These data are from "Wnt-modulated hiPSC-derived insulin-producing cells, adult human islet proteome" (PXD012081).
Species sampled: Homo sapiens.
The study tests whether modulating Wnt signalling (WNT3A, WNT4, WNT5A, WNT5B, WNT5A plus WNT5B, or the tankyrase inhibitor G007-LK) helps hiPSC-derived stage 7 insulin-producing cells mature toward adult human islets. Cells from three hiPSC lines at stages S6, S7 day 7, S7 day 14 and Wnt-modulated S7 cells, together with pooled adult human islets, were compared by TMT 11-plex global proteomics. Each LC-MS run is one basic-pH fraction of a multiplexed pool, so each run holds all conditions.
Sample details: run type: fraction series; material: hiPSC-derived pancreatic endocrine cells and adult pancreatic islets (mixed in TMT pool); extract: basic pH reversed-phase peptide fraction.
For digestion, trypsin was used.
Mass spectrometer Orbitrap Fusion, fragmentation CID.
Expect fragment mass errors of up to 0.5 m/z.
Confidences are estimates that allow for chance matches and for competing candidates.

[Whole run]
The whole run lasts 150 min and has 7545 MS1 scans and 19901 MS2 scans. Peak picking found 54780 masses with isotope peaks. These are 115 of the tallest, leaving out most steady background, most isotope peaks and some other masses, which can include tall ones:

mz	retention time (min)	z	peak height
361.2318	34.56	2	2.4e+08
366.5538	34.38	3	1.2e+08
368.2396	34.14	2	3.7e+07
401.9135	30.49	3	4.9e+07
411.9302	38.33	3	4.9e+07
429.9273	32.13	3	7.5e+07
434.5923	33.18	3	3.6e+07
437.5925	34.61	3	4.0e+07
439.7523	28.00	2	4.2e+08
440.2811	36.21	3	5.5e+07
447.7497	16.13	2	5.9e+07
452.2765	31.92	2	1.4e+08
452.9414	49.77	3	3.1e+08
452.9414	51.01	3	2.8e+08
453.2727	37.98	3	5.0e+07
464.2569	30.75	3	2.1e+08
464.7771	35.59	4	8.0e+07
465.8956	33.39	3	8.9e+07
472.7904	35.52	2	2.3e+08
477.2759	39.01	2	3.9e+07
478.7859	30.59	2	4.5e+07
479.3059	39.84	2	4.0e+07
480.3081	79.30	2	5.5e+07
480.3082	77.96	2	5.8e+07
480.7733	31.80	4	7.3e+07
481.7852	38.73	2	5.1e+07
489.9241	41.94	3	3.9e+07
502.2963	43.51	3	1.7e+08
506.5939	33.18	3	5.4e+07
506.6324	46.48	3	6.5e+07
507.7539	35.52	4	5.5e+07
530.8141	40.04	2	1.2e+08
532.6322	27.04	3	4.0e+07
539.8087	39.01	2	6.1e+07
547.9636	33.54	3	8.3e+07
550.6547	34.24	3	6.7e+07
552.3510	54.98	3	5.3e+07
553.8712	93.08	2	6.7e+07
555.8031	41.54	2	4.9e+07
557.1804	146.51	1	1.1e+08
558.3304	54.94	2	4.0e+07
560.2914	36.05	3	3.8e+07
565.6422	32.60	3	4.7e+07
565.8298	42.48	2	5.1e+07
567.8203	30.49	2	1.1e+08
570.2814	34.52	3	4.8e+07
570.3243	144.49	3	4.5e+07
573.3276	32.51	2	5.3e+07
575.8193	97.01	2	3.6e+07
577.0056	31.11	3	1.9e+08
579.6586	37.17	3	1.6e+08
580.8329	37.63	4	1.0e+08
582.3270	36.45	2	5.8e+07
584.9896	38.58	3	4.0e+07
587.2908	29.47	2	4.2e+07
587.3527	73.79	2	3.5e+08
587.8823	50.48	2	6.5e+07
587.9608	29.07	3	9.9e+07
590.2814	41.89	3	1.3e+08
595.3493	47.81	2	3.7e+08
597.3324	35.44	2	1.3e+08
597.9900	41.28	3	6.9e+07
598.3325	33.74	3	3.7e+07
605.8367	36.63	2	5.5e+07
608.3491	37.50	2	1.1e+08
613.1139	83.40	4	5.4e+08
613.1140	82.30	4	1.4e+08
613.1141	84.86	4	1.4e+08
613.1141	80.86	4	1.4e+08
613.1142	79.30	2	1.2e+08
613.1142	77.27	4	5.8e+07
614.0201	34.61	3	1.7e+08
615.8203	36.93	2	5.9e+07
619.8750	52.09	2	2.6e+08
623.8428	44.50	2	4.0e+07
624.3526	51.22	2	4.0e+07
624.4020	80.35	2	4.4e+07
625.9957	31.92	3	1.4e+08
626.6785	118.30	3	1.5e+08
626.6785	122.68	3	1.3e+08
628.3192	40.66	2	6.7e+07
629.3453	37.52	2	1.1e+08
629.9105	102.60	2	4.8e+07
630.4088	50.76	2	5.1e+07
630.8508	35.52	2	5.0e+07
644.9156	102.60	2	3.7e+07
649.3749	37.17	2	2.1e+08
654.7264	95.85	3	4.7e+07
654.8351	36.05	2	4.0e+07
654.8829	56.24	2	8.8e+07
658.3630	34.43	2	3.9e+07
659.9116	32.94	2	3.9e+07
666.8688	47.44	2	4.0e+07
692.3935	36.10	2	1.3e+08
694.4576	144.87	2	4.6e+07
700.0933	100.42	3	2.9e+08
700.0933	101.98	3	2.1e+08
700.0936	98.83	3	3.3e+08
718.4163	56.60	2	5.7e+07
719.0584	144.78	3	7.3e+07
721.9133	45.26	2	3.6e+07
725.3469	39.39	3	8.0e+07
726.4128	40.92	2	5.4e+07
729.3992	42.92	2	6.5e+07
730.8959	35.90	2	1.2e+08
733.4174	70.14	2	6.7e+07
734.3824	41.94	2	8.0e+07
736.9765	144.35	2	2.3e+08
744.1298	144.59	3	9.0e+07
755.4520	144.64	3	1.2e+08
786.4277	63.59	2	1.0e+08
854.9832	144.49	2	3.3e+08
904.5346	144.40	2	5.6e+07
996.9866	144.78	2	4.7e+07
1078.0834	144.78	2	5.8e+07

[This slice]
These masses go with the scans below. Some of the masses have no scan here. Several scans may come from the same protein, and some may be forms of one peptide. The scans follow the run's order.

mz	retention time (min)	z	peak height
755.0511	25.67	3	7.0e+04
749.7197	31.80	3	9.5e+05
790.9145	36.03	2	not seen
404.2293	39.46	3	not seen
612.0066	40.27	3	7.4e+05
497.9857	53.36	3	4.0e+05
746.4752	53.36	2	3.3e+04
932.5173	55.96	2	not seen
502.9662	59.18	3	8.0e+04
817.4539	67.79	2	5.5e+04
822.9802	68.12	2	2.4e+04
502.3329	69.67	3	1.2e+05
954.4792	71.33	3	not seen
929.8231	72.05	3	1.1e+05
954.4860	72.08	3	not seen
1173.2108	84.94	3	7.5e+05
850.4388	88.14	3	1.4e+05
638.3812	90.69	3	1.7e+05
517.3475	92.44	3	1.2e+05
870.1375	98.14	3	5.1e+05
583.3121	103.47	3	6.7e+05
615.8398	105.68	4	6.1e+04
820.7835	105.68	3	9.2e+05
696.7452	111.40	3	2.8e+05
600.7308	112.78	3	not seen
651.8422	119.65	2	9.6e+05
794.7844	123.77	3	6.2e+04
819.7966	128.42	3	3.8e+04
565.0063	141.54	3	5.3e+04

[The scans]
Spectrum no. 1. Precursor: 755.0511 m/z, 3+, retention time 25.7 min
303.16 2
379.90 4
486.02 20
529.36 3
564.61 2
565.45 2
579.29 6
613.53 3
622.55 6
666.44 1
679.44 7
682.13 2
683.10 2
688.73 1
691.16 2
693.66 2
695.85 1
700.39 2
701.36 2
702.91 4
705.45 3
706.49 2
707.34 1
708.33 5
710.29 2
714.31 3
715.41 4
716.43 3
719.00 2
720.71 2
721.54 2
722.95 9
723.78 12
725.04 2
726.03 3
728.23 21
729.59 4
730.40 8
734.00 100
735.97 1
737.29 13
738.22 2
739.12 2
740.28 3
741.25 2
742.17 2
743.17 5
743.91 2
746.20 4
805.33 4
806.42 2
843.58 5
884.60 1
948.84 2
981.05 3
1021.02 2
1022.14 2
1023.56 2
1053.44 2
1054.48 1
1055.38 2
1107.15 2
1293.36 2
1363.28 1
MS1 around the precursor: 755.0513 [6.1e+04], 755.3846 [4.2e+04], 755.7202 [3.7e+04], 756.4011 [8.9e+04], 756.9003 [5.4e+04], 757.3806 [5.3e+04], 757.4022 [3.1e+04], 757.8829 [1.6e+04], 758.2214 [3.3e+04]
Identified fragments: 579.29 y4, 708.33 y5 +E, 805.33 y6 +P, 379.90 b3++ +[+229.1629]-K[+229.1629]GN, 486.02 b5++ +PD, 529.36 b6++ +S, 622.55 b8++ +VS, 679.44 b9++ +N, 981.05 b14++, 613.53 b8-H2O++, 806.42 y6 isotope
Match: [+229.1629]-K[+229.1629]GNPDSVSNTPEM[+15.9949]EQR
Posterior probability: 99%
Protein: Nuclear valosin-containing protein-like (NVL, O15381)

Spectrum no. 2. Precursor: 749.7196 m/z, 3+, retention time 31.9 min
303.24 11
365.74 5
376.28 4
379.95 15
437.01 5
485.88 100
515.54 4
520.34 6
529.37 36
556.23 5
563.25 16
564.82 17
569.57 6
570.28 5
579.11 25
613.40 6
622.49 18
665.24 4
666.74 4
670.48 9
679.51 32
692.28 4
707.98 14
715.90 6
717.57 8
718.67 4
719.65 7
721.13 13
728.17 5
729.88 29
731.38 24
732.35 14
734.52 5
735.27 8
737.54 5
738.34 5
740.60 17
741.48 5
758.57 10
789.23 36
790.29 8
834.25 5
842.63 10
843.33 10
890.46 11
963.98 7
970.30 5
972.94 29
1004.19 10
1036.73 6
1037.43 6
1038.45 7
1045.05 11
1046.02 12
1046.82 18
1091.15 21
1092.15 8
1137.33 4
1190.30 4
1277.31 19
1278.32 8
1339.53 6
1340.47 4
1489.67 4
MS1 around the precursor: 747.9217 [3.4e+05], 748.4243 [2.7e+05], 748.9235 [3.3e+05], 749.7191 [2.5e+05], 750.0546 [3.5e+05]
Relative to scan 1, this peptide measures about 15.99 Da lighter. The peaks in common include that scan's b3++, b5++, b6++, b8++ and b9++. Moved by the same mass, divided by the ion's charge: scan 1's b14++ to 972.94, y4 to 563.25, y5 to 692.28, y6 to 789.23.
Identified fragments: 303.24 y2 +QR, 563.25 y4 +ME, 692.28 y5 +E, 789.23 y6 +P, 890.46 y7 +T, 1004.19 y8 +N, 1190.30 y10 +VS, 1277.31 y11 +S, 1489.67 y13 +PD, 758.57 b3 +[+229.1629]-K[+229.1629]GN, 379.95 b3++, 485.88 b5++ +PD, 529.37 b6++ +S, 579.11 b7++ +V, 622.49 b8++ +S, 679.51 b9++ +N, 729.88 b10++ +T, 843.33 b12++ +PE, 972.94 b14++ +ME, 613.40 b8-H2O++, 670.48 b9-H2O++, 721.13 b10-H2O++, 963.98 b14-H2O++, 790.29 y6 isotope, 1278.32 y11 isotope
Match: [+229.1629]-K[+229.1629]GNPDSVSNTPEMEQR
Posterior probability: 99%
Protein: Nuclear valosin-containing protein-like (NVL, O15381)

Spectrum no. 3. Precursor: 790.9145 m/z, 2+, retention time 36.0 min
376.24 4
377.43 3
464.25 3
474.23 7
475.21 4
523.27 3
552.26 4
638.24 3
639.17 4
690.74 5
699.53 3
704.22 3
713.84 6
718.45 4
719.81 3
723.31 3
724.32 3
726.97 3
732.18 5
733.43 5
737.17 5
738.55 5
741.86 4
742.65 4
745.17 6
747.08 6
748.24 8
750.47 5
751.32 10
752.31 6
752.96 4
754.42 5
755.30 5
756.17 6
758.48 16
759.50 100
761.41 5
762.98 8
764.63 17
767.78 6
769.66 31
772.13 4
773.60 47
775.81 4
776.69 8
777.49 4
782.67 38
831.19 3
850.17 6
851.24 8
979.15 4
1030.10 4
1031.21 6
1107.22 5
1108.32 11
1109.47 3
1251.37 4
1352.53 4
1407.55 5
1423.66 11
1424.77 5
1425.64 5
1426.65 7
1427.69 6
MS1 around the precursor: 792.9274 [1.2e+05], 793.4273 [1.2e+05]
Identified fragments: 474.23 y4, 638.24 b4, 751.32 b5 +L, 733.43 b5-H2O, 523.27 a3, 723.31 a5, 782.67 prec-NH3++, 752.31 b5 isotope
Match: [+229.1629]-TGYSLVQENGQR
Posterior probability: 90%
Protein: APOBEC1 complementation factor (A1CF, Q9NQ94)

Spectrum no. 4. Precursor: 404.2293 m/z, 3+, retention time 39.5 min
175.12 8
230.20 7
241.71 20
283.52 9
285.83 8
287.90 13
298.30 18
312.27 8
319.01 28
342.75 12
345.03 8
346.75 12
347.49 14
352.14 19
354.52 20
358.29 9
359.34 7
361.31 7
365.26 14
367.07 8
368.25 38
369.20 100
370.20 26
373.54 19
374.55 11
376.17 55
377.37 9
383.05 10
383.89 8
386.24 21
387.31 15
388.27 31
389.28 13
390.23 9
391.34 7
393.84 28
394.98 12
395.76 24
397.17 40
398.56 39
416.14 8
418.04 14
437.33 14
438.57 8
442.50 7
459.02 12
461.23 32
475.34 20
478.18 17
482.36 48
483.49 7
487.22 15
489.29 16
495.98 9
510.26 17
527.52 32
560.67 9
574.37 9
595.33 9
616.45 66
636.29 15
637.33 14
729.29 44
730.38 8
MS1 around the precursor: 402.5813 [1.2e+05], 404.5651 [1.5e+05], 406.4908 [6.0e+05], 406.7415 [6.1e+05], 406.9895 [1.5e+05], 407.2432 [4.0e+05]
Identified fragments: 175.12 y1 +R, 312.27 y2 +H, 369.20 y3 +G, 482.36 y4 +L, 241.71 y4++, 595.33 y5 +L, 298.30 y5++, 416.14 b2 +[+229.1629]-DA, 487.22 b3 +A, 616.45 b4 +E, 729.29 b5 +L, 365.26 b5++, 388.27 a2, 370.20 y3 isotope, 483.49 y4 isotope, 730.38 b5 isotope
Match: [+229.1629]-DAAELLGHR
Posterior probability: 99%
Protein: Homeobox protein orthopedia (OTP, Q5XKR4)

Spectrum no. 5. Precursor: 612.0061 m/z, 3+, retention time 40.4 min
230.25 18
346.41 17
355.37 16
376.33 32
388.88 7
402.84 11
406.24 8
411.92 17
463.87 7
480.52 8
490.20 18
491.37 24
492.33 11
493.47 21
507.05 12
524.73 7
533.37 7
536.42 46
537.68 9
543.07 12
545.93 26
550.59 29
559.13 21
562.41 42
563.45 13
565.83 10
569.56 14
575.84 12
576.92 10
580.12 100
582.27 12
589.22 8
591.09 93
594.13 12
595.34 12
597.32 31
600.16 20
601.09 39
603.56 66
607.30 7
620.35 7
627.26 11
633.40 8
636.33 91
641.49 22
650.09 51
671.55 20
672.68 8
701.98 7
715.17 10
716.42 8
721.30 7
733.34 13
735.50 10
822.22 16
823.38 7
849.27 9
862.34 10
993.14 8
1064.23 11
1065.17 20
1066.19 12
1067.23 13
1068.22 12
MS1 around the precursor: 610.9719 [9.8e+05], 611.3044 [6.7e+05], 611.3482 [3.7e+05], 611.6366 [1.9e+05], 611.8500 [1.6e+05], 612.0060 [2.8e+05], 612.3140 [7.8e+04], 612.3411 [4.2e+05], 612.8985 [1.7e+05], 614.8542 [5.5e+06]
Identified fragments: 376.33 y1 +K[+229.1629], 536.42 y2 +C[+57.0215], 607.30 y3 +A, 735.50 y4 +Q, 507.05 y6++ +YN, 480.52 b2 +[+229.1629]-LH, 355.37 b4++ +QT, 411.92 b5++ +I, 493.47 b6++ +Y, 550.59 b7++ +N, 650.09 b9++ +QA, 402.84 b5-H2O++
Match: [+229.1629]-LHQTIYNQAC[+57.0215]K[+229.1629]
Posterior probability: 99%
Protein: Integrator complex subunit 4 (INTS4, Q96HW7)

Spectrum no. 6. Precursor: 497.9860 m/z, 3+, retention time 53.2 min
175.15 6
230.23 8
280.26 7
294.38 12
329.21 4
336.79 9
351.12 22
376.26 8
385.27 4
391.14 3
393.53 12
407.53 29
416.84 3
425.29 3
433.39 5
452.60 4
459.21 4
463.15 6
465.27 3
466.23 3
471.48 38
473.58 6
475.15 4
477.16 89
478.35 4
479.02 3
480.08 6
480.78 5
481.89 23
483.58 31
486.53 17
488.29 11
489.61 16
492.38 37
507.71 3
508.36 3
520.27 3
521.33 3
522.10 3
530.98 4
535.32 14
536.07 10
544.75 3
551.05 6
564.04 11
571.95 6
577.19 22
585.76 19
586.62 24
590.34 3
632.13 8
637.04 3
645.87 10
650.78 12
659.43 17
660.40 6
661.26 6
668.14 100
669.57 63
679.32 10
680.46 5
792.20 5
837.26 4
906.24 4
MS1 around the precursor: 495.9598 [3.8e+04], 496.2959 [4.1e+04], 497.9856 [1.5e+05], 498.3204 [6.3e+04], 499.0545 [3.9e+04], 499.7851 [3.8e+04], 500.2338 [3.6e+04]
Identified fragments: 175.15 y1 +R, 679.32 y5, 294.38 b1++ +[+229.1629]-K[+229.1629], 351.12 b2++ +L, 407.53 b3++ +I, 471.48 b4++ +Q, 535.32 b5++ +Q, 585.76 b6++ +T, 659.43 b7++ +F, 492.38 prec-H2O+++, 680.46 y5 isotope
Match: [+229.1629]-K[+229.1629]LIQQTFR
Posterior probability: 99%
Protein: Focal adhesion kinase 1 (PTK2, Q05397)

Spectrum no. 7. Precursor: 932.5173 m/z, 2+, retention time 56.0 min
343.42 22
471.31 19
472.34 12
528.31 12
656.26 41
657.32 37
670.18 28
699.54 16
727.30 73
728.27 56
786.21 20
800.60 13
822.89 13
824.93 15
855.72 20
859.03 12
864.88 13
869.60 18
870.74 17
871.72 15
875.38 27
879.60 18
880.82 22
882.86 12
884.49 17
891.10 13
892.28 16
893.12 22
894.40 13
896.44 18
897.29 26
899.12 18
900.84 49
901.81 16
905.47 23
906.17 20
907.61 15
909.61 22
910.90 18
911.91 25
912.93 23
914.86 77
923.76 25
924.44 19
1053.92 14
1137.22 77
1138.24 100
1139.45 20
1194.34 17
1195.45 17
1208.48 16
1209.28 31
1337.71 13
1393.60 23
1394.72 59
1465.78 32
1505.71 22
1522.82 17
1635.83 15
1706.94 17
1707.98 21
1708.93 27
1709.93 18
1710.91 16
Identified fragments: 670.18 y8, 1137.22 y13, 1208.48 y14 +A, 528.31 b3 +[+229.1629]-LQG, 656.26 b4 +Q, 727.30 b5 +A, 894.40 y10-H2O, 924.44 a8, 471.31 b2 or y5, 1393.60 y16 or b13
Match: [+229.1629]-LQGQAPGALEAGAAPAGR
Posterior probability: 99%
Protein: Zinc finger CCCH-type with G patch domain-containing protein (ZGPAT, Q8N5A5)

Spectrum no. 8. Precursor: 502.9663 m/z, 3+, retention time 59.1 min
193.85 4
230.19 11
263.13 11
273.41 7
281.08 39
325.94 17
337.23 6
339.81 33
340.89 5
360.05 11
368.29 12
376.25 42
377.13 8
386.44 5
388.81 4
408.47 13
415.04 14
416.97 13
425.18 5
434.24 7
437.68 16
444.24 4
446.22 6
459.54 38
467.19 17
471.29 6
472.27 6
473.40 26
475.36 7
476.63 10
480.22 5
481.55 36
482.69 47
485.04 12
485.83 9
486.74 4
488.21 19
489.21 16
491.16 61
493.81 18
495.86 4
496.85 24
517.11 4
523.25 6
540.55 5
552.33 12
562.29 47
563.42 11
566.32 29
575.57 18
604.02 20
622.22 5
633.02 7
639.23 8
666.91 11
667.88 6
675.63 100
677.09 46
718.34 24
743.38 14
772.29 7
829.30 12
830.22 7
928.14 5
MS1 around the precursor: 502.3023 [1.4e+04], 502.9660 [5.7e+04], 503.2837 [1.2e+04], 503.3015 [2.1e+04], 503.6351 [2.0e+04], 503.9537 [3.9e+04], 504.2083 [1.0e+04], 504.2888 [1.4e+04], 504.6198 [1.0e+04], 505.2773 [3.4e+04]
Identified fragments: 376.25 y1 +K[+229.1629], 562.29 y2 +W, 675.63 y3 +L, 829.30 y5 +GP, 193.85 b1++ +[+229.1629]-R, 339.81 b3++ +YE, 368.29 b4++ +G, 416.97 b5++ +P, 473.40 b6++ +L, 566.32 b7++ +W, 552.33 y7-H2O++, 377.13 y1 isotope, 563.42 y2 isotope, 830.22 y5 isotope
Match: [+229.1629]-RYEGPLWK[+229.1629]
Posterior probability: 99%
Protein: Oxysterol-binding protein-related protein 1 (OSBPL1A, Q9BXW6)

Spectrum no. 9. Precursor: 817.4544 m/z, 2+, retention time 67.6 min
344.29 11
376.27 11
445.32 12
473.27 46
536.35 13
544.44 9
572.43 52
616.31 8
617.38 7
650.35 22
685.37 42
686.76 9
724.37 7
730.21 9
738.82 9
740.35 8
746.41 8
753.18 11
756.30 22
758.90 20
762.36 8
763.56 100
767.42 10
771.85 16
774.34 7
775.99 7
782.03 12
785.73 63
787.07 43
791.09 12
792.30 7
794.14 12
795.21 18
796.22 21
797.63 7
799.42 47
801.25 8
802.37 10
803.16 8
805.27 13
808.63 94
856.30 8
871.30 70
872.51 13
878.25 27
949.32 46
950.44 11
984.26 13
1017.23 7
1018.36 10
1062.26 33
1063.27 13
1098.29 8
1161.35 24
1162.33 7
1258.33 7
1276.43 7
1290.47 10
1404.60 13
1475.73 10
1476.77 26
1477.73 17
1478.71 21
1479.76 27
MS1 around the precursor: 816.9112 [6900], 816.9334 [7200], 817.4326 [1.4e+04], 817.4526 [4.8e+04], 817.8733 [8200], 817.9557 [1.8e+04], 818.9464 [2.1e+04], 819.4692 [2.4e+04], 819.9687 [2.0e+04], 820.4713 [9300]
Identified fragments: 376.27 y1 +K[+229.1629], 536.35 y2 +C[+57.0215], 650.35 y3 +N, 763.56 y4 +I, 878.25 y5 +D, 949.32 y6 +A, 1062.26 y7 +I, 1161.35 y8 +V, 1290.47 y9 +E, 344.29 b1 +[+229.1629]-N, 473.27 b2 +E, 572.43 b3 +V, 685.37 b4 +I, 756.30 b5 +A, 871.30 b6 +D, 1098.29 b8 +IN, 1258.33 b9 +C[+57.0215], 746.41 y4-NH3, 445.32 a2, 544.44 a3, 808.63 prec-H2O++, 950.44 y6 isotope, 1063.27 y7 isotope, 1162.33 y8 isotope
Match: [+229.1629]-NEVIADINC[+57.0215]K[+229.1629]
Posterior probability: 99%
Protein: Oxysterol-binding protein-related protein 1 (OSBPL1A, Q9BXW6)

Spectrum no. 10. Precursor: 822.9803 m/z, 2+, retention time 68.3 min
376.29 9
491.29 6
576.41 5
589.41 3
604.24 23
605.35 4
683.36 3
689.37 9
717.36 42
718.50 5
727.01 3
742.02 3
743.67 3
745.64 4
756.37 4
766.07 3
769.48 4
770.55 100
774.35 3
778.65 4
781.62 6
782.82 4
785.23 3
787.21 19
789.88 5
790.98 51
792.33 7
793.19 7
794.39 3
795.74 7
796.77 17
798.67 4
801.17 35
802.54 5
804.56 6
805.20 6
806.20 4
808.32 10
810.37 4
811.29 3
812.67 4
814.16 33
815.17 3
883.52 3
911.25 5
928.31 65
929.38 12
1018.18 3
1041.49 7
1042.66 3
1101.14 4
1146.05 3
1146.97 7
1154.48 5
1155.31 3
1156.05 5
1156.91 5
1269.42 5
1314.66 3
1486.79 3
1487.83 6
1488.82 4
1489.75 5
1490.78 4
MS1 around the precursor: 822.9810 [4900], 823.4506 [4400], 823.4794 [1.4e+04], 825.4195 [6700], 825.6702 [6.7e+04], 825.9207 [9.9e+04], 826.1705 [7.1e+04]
Identified fragments: 376.29 y1 +K[+229.1629], 589.41 y3 +NV, 928.31 y6 +PNQ, 1041.49 y7 +I, 1154.48 y8 +L, 1314.66 y9 +C[+57.0215], 491.29 b2 +[+229.1629]-TC[+57.0215], 604.24 b3 +L, 689.37 a4, 717.36 y4 or b4, 814.16 prec-H2O++, 605.35 b3 isotope, 929.38 y6 isotope, 1042.66 y7 isotope, 1155.31 y8 isotope
Match: [+229.1629]-TC[+57.0215]LIPNQNVK[+229.1629]
Posterior probability: 99%
Protein: Chondroitin sulfate synthase 1 (CHSY1, Q86X52)

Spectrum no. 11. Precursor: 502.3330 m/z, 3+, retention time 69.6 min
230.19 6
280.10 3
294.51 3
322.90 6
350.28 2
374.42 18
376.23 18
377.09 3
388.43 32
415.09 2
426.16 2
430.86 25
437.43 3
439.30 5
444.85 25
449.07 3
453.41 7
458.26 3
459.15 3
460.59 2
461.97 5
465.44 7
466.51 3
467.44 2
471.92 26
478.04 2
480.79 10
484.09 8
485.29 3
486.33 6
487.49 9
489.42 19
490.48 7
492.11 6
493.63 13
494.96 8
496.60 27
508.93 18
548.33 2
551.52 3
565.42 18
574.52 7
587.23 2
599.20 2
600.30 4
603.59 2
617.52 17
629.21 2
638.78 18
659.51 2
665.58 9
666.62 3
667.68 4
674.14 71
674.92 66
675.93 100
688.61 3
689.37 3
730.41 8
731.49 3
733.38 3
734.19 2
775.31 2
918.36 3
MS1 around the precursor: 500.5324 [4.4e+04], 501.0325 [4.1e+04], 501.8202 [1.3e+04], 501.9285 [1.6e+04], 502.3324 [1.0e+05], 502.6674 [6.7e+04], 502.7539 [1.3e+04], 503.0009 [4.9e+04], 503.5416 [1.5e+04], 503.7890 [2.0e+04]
Identified fragments: 376.23 y1 +K[+229.1629], 489.42 y2 +L, 617.52 y3 +Q, 730.41 y4 +L, 388.43 b3++ +[+229.1629]-K[+229.1629]GM, 444.85 b4++ +L, 508.93 b5++ +Q, 565.42 b6++ +L, 496.60 prec-H2O+++, 377.09 y1 isotope, 490.48 y2 isotope, 731.49 y4 isotope
Match: [+229.1629]-K[+229.1629]GMLQLK[+229.1629]
Posterior probability: 99%
Protein: Focal adhesion kinase 1 (PTK2, Q05397)

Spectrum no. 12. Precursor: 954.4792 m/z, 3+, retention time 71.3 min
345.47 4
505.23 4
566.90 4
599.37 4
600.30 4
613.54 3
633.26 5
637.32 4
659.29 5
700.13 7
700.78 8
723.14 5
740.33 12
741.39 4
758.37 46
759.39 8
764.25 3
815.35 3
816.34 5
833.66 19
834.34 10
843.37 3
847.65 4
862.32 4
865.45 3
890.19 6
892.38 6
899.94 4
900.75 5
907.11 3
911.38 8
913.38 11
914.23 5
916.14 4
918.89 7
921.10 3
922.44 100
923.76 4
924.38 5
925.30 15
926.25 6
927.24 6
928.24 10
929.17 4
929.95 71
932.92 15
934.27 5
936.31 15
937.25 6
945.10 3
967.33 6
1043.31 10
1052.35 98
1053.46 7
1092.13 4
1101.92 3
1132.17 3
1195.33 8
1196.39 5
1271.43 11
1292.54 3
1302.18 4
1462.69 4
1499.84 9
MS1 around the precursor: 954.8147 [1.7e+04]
Identified fragments: 505.23 y5, 633.26 y7 +GA, 764.25 y8 +M, 922.44 y10 +GT, 700.13 y15++, 833.66 y18++ +PP[+15.9949]G, 862.32 y19++ +G, 918.89 y20++ +P[+15.9949], 967.33 y21++ +P, 1052.35 y23++ +P[+15.9949]G, 1101.92 y24++ +V, 659.29 b4, 758.37 b5 +V, 928.24 b7 +P[+15.9949]G, 1292.54 b11, 1462.69 b13 +P[+15.9949]G, 1043.31 y23-H2O++, 740.33 b5-H2O, 911.38 b7-NH3, 741.39 b5-H2O isotope, 759.39 b5 isotope, 929.17 b7 isotope
Match: [+229.1629]-QTISVP[+15.9949]GPP[+15.9949]GPP[+15.9949]GPP[+15.9949]GPP[+15.9949]GTMGASSGVR
Posterior probability: 70%
Protein: Collagen alpha-1(XVIII) chain (COL18A1, P39060), if the peptide is right

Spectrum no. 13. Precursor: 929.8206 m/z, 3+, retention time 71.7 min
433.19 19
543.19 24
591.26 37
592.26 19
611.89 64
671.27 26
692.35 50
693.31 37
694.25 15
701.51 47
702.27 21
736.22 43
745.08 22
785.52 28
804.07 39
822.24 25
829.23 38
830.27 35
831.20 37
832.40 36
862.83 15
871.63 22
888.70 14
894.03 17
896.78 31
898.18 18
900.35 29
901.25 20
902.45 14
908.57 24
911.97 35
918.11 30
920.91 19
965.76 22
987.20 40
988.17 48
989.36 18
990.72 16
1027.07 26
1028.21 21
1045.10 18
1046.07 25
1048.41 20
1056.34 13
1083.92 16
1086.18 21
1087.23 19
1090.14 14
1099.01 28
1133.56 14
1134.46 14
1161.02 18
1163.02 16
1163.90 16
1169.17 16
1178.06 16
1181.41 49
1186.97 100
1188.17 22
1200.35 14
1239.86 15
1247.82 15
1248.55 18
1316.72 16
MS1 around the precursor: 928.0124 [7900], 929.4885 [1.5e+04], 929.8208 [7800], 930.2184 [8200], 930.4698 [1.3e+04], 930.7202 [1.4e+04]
Identified fragments: 433.19 y2 +GK[+229.1629], 591.26 y4 +SA, 692.35 y5 +T, 829.23 y6 +H, 900.35 y7 +A, 987.20 y8 +S, 543.19 b3 +[+229.1629]-EAI, 671.27 b4 +Q, 831.20 b5 +C[+57.0215], 745.08 b11++, 1048.41 b17++, 1099.01 b18++ +T, 1178.06 b20++ +SA, 736.22 b11-H2O++, 1090.14 b18-H2O++, 1133.56 b19-H2O++, 1169.17 b20-H2O++, 592.26 y4 isotope, 901.25 y7 isotope
Match: [+229.1629]-EAIQC[+57.0215]VDN[+0.9840]NQSVLVSAHTSAGK[+229.1629]
Posterior probability: 30%
Also possible: [+229.1629]-EAIQC[+57.0215]VDNN[+0.9840]QSVLVSAHTSAGK[+229.1629] [20%]; [+229.1629]-EAIQC[+57.0215]VDNNQSVLVSAHTSAGK[+229.1629] via the M+1 peak [20%]; [+229.1629]-EAIQ[+0.9840]C[+57.0215]VDNNQSVLVSAHTSAGK[+229.1629] [10%]
Protein: Exosome RNA helicase MTR4 (MTREX, P42285)

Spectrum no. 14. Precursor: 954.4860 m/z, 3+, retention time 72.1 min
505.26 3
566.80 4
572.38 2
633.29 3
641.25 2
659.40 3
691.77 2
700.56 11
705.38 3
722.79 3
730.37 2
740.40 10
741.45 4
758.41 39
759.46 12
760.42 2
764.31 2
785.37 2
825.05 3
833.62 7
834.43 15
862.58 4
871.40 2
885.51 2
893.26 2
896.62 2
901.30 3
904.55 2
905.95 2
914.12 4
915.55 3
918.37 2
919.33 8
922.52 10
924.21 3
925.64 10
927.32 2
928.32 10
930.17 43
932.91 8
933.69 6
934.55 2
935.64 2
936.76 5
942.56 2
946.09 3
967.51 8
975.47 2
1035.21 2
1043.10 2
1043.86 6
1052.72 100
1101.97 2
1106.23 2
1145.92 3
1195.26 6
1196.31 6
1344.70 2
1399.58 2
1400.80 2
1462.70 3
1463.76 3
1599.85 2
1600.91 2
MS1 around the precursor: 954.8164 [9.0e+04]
Identified fragments: 505.26 y5, 633.29 y7 +GA, 764.31 y8 +M, 922.52 y10 +GT, 566.80 y12++ +PP[+15.9949], 1399.58 y15 +PP[+15.9949]G, 700.56 y15++, 862.58 y19++, 919.33 y20++ +P[+15.9949], 967.51 y21++ +P, 1052.72 y23++ +P[+15.9949]G, 1101.97 y24++ +V, 572.38 b3 +[+229.1629]-QTI, 659.40 b4 +S, 758.41 b5 +V, 928.32 b7 +P[+15.9949]G, 1462.70 b13, 914.12 b17++, 740.40 b5-H2O, 759.46 b5 isotope, 1463.76 b13 isotope
Match: [+229.1629]-QTISVP[+15.9949]GPP[+15.9949]GPP[+15.9949]GPP[+15.9949]GPP[+15.9949]GTMGASSGVR
Posterior probability: 65%
Protein: Collagen alpha-1(XVIII) chain (COL18A1, P39060), if the peptide is right

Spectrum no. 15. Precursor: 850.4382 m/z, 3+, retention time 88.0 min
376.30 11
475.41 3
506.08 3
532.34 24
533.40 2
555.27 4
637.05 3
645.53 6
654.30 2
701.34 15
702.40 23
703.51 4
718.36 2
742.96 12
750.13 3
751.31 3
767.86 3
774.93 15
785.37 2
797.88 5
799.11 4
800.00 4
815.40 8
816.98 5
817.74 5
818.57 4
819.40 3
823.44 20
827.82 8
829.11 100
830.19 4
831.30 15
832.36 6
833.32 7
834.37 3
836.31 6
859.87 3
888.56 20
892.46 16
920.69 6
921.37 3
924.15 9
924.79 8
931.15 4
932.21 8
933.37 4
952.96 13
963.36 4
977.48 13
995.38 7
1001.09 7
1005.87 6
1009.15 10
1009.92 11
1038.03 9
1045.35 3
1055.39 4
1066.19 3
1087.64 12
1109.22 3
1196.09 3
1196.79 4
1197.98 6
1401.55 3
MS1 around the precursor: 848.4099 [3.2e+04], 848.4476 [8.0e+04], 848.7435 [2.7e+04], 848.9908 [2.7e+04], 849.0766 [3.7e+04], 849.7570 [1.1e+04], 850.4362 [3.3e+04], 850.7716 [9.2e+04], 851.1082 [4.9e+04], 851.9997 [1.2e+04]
Identified fragments: 376.30 y1 +K[+229.1629], 475.41 y2 +V, 532.34 y3 +G, 645.53 y4 +L, 702.40 y5 +G, 888.56 y7 +GE, 785.37 y12++, 555.27 b8++, 1401.55 b10 +YE, 701.34 b10++, 774.93 b11++ +M[+15.9949], 831.30 b12++ +L, 859.87 b13++ +G, 924.79 b14++ +E, 952.96 b15++ +G, 1009.92 b16++ +L, 1038.03 b17++ +G, 1087.64 b18++ +V, 533.40 y3 isotope, 703.51 y5 isotope
Match: [+229.1629]-RTGYESGEYEM[+15.9949]LGEGLGVK[+229.1629]
Posterior probability: 99%
Protein: Dynactin subunit 2 (DCTN2, Q13561)

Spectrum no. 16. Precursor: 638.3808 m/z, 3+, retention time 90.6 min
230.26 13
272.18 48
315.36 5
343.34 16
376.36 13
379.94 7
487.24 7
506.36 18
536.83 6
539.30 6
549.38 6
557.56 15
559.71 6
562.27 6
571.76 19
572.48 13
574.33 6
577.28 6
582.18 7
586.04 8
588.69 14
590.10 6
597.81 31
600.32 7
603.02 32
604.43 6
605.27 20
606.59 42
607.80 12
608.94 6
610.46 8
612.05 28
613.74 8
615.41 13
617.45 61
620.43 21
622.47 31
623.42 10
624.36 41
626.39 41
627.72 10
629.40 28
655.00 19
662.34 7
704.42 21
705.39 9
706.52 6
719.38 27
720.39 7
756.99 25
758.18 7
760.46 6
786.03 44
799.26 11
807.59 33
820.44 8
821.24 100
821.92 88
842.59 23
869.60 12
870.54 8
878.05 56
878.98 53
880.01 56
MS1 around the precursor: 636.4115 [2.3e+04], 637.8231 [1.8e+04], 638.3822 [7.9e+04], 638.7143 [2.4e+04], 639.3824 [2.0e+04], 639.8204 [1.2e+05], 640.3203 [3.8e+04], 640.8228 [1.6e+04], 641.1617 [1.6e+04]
Identified fragments: 272.18 y2 +PR, 379.94 y4++ +K[+229.1629]E, 549.38 y7++ +PLE, 597.81 y8++ +P, 626.39 y9++ +G, 655.00 y10++ +G, 704.42 y11++ +V, 786.03 y12++ +Y, 343.34 b1 +[+229.1629]-L, 506.36 b2 +Y, 605.27 b3 +V, 662.34 b4 +G, 719.38 b5 +G, 756.99 b10++, 821.24 b11++ +E, 315.36 a1, 577.28 a3, 720.39 b5 isotope
Match: [+229.1629]-LYVGGPPLEK[+229.1629]EPR
Posterior probability: 99%
Protein: DNA polymerase subunit gamma-1 (POLG, P54098)

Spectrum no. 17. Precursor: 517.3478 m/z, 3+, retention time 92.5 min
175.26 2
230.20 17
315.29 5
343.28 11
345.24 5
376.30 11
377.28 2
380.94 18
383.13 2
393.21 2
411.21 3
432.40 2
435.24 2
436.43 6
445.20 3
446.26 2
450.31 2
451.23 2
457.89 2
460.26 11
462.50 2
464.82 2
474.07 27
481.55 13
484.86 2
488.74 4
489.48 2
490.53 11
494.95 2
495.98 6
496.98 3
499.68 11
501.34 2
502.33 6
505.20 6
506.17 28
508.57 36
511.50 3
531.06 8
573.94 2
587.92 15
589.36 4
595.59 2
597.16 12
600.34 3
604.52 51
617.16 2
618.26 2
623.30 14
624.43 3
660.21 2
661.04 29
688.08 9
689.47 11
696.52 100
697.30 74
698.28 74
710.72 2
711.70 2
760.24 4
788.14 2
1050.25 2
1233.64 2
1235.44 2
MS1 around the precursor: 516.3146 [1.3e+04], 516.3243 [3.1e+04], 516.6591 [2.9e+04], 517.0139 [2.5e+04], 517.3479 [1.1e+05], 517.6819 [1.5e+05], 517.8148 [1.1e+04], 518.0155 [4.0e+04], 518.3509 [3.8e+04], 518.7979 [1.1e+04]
Identified fragments: 376.30 y1 +K[+229.1629], 505.20 y2 +E, 481.55 y4++ +K[+229.1629]V, 531.06 y5++ +V, 343.28 b1 +[+229.1629]-L, 490.53 b2 +F, 589.36 b3 +V, 474.07 b4++ +K[+229.1629], 587.92 b6++ +VE, 315.29 a1, 604.52 y3 or y6++, 511.50 prec-H2O+++, 377.28 y1 isotope
Match: [+229.1629]-LFVK[+229.1629]VEK[+229.1629]
Posterior probability: 99%
Protein: Cytoskeleton-associated protein 4 (CKAP4, Q07065)

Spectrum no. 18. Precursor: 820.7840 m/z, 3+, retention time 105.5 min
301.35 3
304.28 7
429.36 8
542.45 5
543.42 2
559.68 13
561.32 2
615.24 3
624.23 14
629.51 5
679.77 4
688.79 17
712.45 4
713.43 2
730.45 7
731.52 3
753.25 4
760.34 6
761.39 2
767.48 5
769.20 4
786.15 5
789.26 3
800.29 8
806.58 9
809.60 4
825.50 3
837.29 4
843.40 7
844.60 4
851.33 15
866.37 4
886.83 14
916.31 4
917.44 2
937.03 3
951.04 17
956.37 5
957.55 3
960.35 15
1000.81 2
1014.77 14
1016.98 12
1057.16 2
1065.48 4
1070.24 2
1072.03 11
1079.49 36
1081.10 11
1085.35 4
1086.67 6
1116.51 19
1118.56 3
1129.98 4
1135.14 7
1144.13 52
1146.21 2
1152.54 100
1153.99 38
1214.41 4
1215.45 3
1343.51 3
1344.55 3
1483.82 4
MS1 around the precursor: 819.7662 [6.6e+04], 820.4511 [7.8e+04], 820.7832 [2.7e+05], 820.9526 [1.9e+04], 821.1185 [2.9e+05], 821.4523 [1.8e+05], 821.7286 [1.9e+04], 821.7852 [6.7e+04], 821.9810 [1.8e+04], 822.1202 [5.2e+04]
Identified fragments: 304.28 y2 +ER, 561.32 y4 +QE, 760.34 y6 +AQ, 559.68 y7++ +K[+229.1629], 624.23 y8++ +E, 688.79 y9++ +E, 809.60 y11++ +LE, 960.35 y14++ +STI, 1016.98 y15++ +L, 301.35 b1 +[+229.1629]-A, 429.36 b2 +Q, 542.45 b3 +L, 629.51 b4 +S, 730.45 b5 +T, 843.40 b6 +I, 851.33 b11++, 886.83 b12++ +A, 1014.77 b14++ +QQ, 1079.49 b15++ +E, 800.29 y11-H2O++, 712.45 b5-H2O, 825.50 b6-H2O, 1072.03 y16-NH3++ or y16-H2O++, 731.52 b5 isotope, 761.39 y6 isotope, 844.60 b6 isotope
Match: [+229.1629]-AQLSTILEEEK[+229.1629]AQQEER
Posterior probability: 99%
Protein: Focal adhesion kinase 1 (PTK2, Q05397)

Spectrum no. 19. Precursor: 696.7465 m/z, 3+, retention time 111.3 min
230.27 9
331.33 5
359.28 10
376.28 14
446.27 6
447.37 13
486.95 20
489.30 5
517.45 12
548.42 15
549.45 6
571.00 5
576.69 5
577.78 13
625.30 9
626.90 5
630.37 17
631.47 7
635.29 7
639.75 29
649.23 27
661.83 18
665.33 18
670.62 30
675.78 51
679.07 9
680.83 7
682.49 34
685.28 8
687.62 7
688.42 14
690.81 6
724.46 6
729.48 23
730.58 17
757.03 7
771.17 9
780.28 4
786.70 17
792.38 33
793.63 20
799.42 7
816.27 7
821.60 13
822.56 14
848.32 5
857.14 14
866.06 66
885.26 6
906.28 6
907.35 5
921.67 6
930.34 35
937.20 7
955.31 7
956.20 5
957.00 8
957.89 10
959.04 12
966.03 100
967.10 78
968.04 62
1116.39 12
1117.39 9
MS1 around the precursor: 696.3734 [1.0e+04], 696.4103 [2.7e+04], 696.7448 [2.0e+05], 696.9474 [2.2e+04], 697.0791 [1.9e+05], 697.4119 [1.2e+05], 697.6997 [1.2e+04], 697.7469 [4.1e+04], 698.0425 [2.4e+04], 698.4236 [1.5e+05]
Identified fragments: 376.28 y1 +K[+229.1629], 447.37 y2 +A, 548.42 y3 +T, 792.38 y5 +PF, 786.70 y12++, 446.27 b2 +[+229.1629]-ES, 630.37 b4 +AI, 729.48 b5 +V, 486.95 b7++ +SR, 649.23 b10++ +PLN, 771.17 b12++ +PF, 821.60 b13++ +T, 857.14 b14++ +A, 688.42 b11-H2O++, 489.30 a3, 359.28 b1 or y1-NH3, 549.45 y3 isotope, 631.47 b4 isotope
Match: [+229.1629]-ESAIVSRPLNPFTAK[+229.1629]
Posterior probability: 99%
Protein: Nitric oxide synthase-interacting protein (NOSIP, Q9Y314)

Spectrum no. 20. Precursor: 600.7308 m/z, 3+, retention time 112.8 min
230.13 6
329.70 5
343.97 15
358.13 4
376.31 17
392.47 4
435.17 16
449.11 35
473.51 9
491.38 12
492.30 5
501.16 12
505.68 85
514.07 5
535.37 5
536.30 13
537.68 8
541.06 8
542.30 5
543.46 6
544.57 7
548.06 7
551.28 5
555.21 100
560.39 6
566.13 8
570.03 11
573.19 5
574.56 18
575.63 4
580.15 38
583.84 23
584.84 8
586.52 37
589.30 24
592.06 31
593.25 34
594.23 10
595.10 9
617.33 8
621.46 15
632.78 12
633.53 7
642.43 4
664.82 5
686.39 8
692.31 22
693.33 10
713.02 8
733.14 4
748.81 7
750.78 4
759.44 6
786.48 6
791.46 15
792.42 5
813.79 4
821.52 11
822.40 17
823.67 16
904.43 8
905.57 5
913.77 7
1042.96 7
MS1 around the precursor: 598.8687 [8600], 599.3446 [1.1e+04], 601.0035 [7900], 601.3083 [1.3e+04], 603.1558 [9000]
Identified fragments: 376.31 y1 +K[+229.1629], 536.30 y2 +C[+57.0215], 593.25 y3 +G, 692.31 y4 +V, 791.46 y5 +V, 904.43 y6 +I, 686.39 b2 +[+229.1629]-K[+229.1629]V, 343.97 b2++, 449.11 b4++ +PI, 505.68 b5++ +I, 555.21 b6++ +V, 632.78 b8++ +VG, 713.02 b9++ +C[+57.0215], 594.23 y3 isotope, 693.33 y4 isotope, 792.42 y5 isotope, 905.57 y6 isotope
Match: [+229.1629]-K[+229.1629]VPIIVVGC[+57.0215]K[+229.1629]
Posterior probability: 99%
Protein: Rho-related GTP-binding protein RhoD (RHOD, O00212)

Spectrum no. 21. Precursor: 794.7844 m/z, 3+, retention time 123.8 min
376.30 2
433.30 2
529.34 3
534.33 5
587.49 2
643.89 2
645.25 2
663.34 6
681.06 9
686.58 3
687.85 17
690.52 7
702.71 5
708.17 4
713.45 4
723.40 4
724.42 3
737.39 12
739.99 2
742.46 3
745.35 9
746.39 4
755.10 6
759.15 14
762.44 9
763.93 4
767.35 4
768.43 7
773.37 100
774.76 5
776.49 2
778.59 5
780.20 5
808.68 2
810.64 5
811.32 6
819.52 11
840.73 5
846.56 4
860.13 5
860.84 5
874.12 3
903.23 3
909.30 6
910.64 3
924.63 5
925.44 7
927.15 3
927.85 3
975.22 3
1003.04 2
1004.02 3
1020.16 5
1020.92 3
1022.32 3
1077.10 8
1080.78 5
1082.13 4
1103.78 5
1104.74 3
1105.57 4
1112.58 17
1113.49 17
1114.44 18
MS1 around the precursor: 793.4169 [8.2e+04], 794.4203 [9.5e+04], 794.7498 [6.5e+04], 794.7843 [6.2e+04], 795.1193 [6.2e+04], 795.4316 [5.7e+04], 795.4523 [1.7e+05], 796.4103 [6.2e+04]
Identified fragments: 376.30 y1 +K[+229.1629], 433.30 y2 +G, 534.33 y3 +T, 663.34 y4 +E, 762.44 y5 +V, 690.52 y8++ +K[+229.1629]LF, 755.10 y9++ +E, 819.52 y10++ +E, 529.34 b3 +[+229.1629]-LGE, 745.35 b5 +TD, 737.39 b9++, 681.06 b8++ or y14+++, 746.39 b5 isotope
Match: [+229.1629]-LGETDEEK[+229.1629]LFVETGK[+229.1629]
Posterior probability: 99%
Protein: Small ribosomal subunit protein mS23 (MRPS23, Q9Y3D9)

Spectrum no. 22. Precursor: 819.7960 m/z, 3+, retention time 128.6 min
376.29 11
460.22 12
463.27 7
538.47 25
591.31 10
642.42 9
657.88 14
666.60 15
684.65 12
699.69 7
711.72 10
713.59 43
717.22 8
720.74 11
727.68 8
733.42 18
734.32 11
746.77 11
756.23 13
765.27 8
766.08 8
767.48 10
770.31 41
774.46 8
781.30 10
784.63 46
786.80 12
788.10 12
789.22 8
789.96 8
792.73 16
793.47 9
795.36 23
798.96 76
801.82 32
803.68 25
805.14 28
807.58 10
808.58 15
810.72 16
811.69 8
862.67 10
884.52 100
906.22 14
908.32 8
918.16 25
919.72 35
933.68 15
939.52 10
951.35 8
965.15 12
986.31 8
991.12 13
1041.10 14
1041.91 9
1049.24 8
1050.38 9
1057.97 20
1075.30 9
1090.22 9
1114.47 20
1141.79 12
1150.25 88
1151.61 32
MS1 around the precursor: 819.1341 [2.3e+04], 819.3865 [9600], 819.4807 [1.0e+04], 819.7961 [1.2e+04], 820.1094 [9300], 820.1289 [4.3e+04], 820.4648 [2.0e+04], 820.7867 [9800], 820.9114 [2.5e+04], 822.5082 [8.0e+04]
Identified fragments: 376.29 y1 +K[+229.1629], 733.42 y2 +K[+229.1629], 919.72 y3 +W, 538.47 y5++ +GV, 908.32 y11++, 1057.97 y15++, 642.42 b5, 770.31 b13++, 734.32 y2 isotope
Match: [+229.1629]-LGGGQYGEVYEGVWK[+229.1629]K[+229.1629]
Posterior probability: 99%
Protein: Tyrosine-protein kinase ABL1 (ABL1, P00519)

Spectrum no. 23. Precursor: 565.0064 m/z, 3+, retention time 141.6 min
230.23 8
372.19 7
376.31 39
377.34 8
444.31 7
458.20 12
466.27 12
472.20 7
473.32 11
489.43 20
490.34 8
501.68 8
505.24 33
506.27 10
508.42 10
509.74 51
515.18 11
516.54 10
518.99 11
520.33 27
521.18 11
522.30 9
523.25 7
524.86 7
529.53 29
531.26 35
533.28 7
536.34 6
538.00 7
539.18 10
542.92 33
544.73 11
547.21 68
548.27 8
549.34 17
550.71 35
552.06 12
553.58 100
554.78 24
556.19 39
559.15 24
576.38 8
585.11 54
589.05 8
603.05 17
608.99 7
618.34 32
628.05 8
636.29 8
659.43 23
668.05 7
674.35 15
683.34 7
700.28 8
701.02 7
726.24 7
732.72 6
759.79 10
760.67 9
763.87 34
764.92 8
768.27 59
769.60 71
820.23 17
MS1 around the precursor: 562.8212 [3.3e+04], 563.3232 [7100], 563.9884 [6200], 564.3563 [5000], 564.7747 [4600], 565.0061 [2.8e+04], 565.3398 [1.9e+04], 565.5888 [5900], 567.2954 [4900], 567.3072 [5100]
Identified fragments: 376.31 y1 +K[+229.1629], 489.43 y2 +L, 636.29 y3 +F, 458.20 b2 +[+229.1629]-LD, 372.19 b4++ +RE, 529.53 b7++ +ISN, 603.05 b8++ +F, 659.43 b9++ +L, 520.33 b7-H2O++, 618.34 y8++ or y3-H2O, 559.15 prec-H2O+++, 377.34 y1 isotope, 490.34 y2 isotope
Match: [+229.1629]-LDREISNFLK[+229.1629]
Posterior probability: 98%
Protein: Oxysterol-binding protein-related protein 1 (OSBPL1A, Q9BXW6)

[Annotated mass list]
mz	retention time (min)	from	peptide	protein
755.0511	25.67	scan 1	[+229.1629]-K[+229.1629]GNPDSVSNTPEM[+15.9949]EQR	NVL
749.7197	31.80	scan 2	[+229.1629]-K[+229.1629]GNPDSVSNTPEMEQR	NVL
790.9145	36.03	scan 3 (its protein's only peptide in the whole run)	[+229.1629]-TGYSLVQENGQR	A1CF (rests on one peptide)
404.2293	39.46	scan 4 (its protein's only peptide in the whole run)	[+229.1629]-DAAELLGHR	OTP (rests on one peptide)
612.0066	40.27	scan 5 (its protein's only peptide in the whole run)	[+229.1629]-LHQTIYNQAC[+57.0215]K[+229.1629]	INTS4 (rests on one peptide)
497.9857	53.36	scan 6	[+229.1629]-K[+229.1629]LIQQTFR	PTK2
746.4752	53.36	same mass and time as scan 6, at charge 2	[+229.1629]-K[+229.1629]LIQQTFR	PTK2
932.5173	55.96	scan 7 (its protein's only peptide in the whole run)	[+229.1629]-LQGQAPGALEAGAAPAGR	ZGPAT (rests on one peptide)
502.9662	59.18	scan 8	[+229.1629]-RYEGPLWK[+229.1629]	OSBPL1A
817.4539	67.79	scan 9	[+229.1629]-NEVIADINC[+57.0215]K[+229.1629]	OSBPL1A
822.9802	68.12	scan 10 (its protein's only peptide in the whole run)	[+229.1629]-TC[+57.0215]LIPNQNVK[+229.1629]	CHSY1 (rests on one peptide)
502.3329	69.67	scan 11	[+229.1629]-K[+229.1629]GMLQLK[+229.1629]	PTK2
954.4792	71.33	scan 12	[+229.1629]-QTISVP[+15.9949]GPP[+15.9949]GPP[+15.9949]GPP[+15.9949]GPP[+15.9949]GTMGASSGVR (uncertain)	COL18A1, if the peptide is right
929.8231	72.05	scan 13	[+229.1629]-EAIQC[+57.0215]VDN[+0.9840]NQSVLVSAHTSAGK[+229.1629] (modification uncertain)	MTREX
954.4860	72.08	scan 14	[+229.1629]-QTISVP[+15.9949]GPP[+15.9949]GPP[+15.9949]GPP[+15.9949]GPP[+15.9949]GTMGASSGVR (uncertain)	COL18A1, if the peptide is right
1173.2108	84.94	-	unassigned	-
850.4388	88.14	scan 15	[+229.1629]-RTGYESGEYEM[+15.9949]LGEGLGVK[+229.1629]	DCTN2
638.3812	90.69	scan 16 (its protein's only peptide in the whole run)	[+229.1629]-LYVGGPPLEK[+229.1629]EPR	POLG (rests on one peptide)
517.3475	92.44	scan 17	[+229.1629]-LFVK[+229.1629]VEK[+229.1629]	CKAP4
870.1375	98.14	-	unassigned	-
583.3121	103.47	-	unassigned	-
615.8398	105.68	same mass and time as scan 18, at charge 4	[+229.1629]-AQLSTILEEEK[+229.1629]AQQEER	PTK2
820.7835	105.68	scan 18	[+229.1629]-AQLSTILEEEK[+229.1629]AQQEER	PTK2
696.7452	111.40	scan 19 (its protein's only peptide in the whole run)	[+229.1629]-ESAIVSRPLNPFTAK[+229.1629]	NOSIP (rests on one peptide)
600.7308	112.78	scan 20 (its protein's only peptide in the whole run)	[+229.1629]-K[+229.1629]VPIIVVGC[+57.0215]K[+229.1629]	RHOD (rests on one peptide)
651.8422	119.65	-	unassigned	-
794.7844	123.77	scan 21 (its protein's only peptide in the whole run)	[+229.1629]-LGETDEEK[+229.1629]LFVETGK[+229.1629]	MRPS23 (rests on one peptide)
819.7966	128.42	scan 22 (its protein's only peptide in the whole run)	[+229.1629]-LGGGQYGEVYEGVWK[+229.1629]K[+229.1629]	ABL1 (rests on one peptide)
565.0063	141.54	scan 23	[+229.1629]-LDREISNFLK[+229.1629]	OSBPL1A

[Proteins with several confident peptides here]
- Scans 6, 11 and 18: 3 peptides of Focal adhesion kinase 1 (PTK2, Q05397). These scans cover residues 222-229, 313-319 and 674-690 of its 1052 residues.
- Scans 8, 9 and 23: 3 peptides of Oxysterol-binding protein-related protein 1 (OSBPL1A, Q9BXW6). These scans cover residues 31-40, 237-244 and 373-382 of its 950 residues.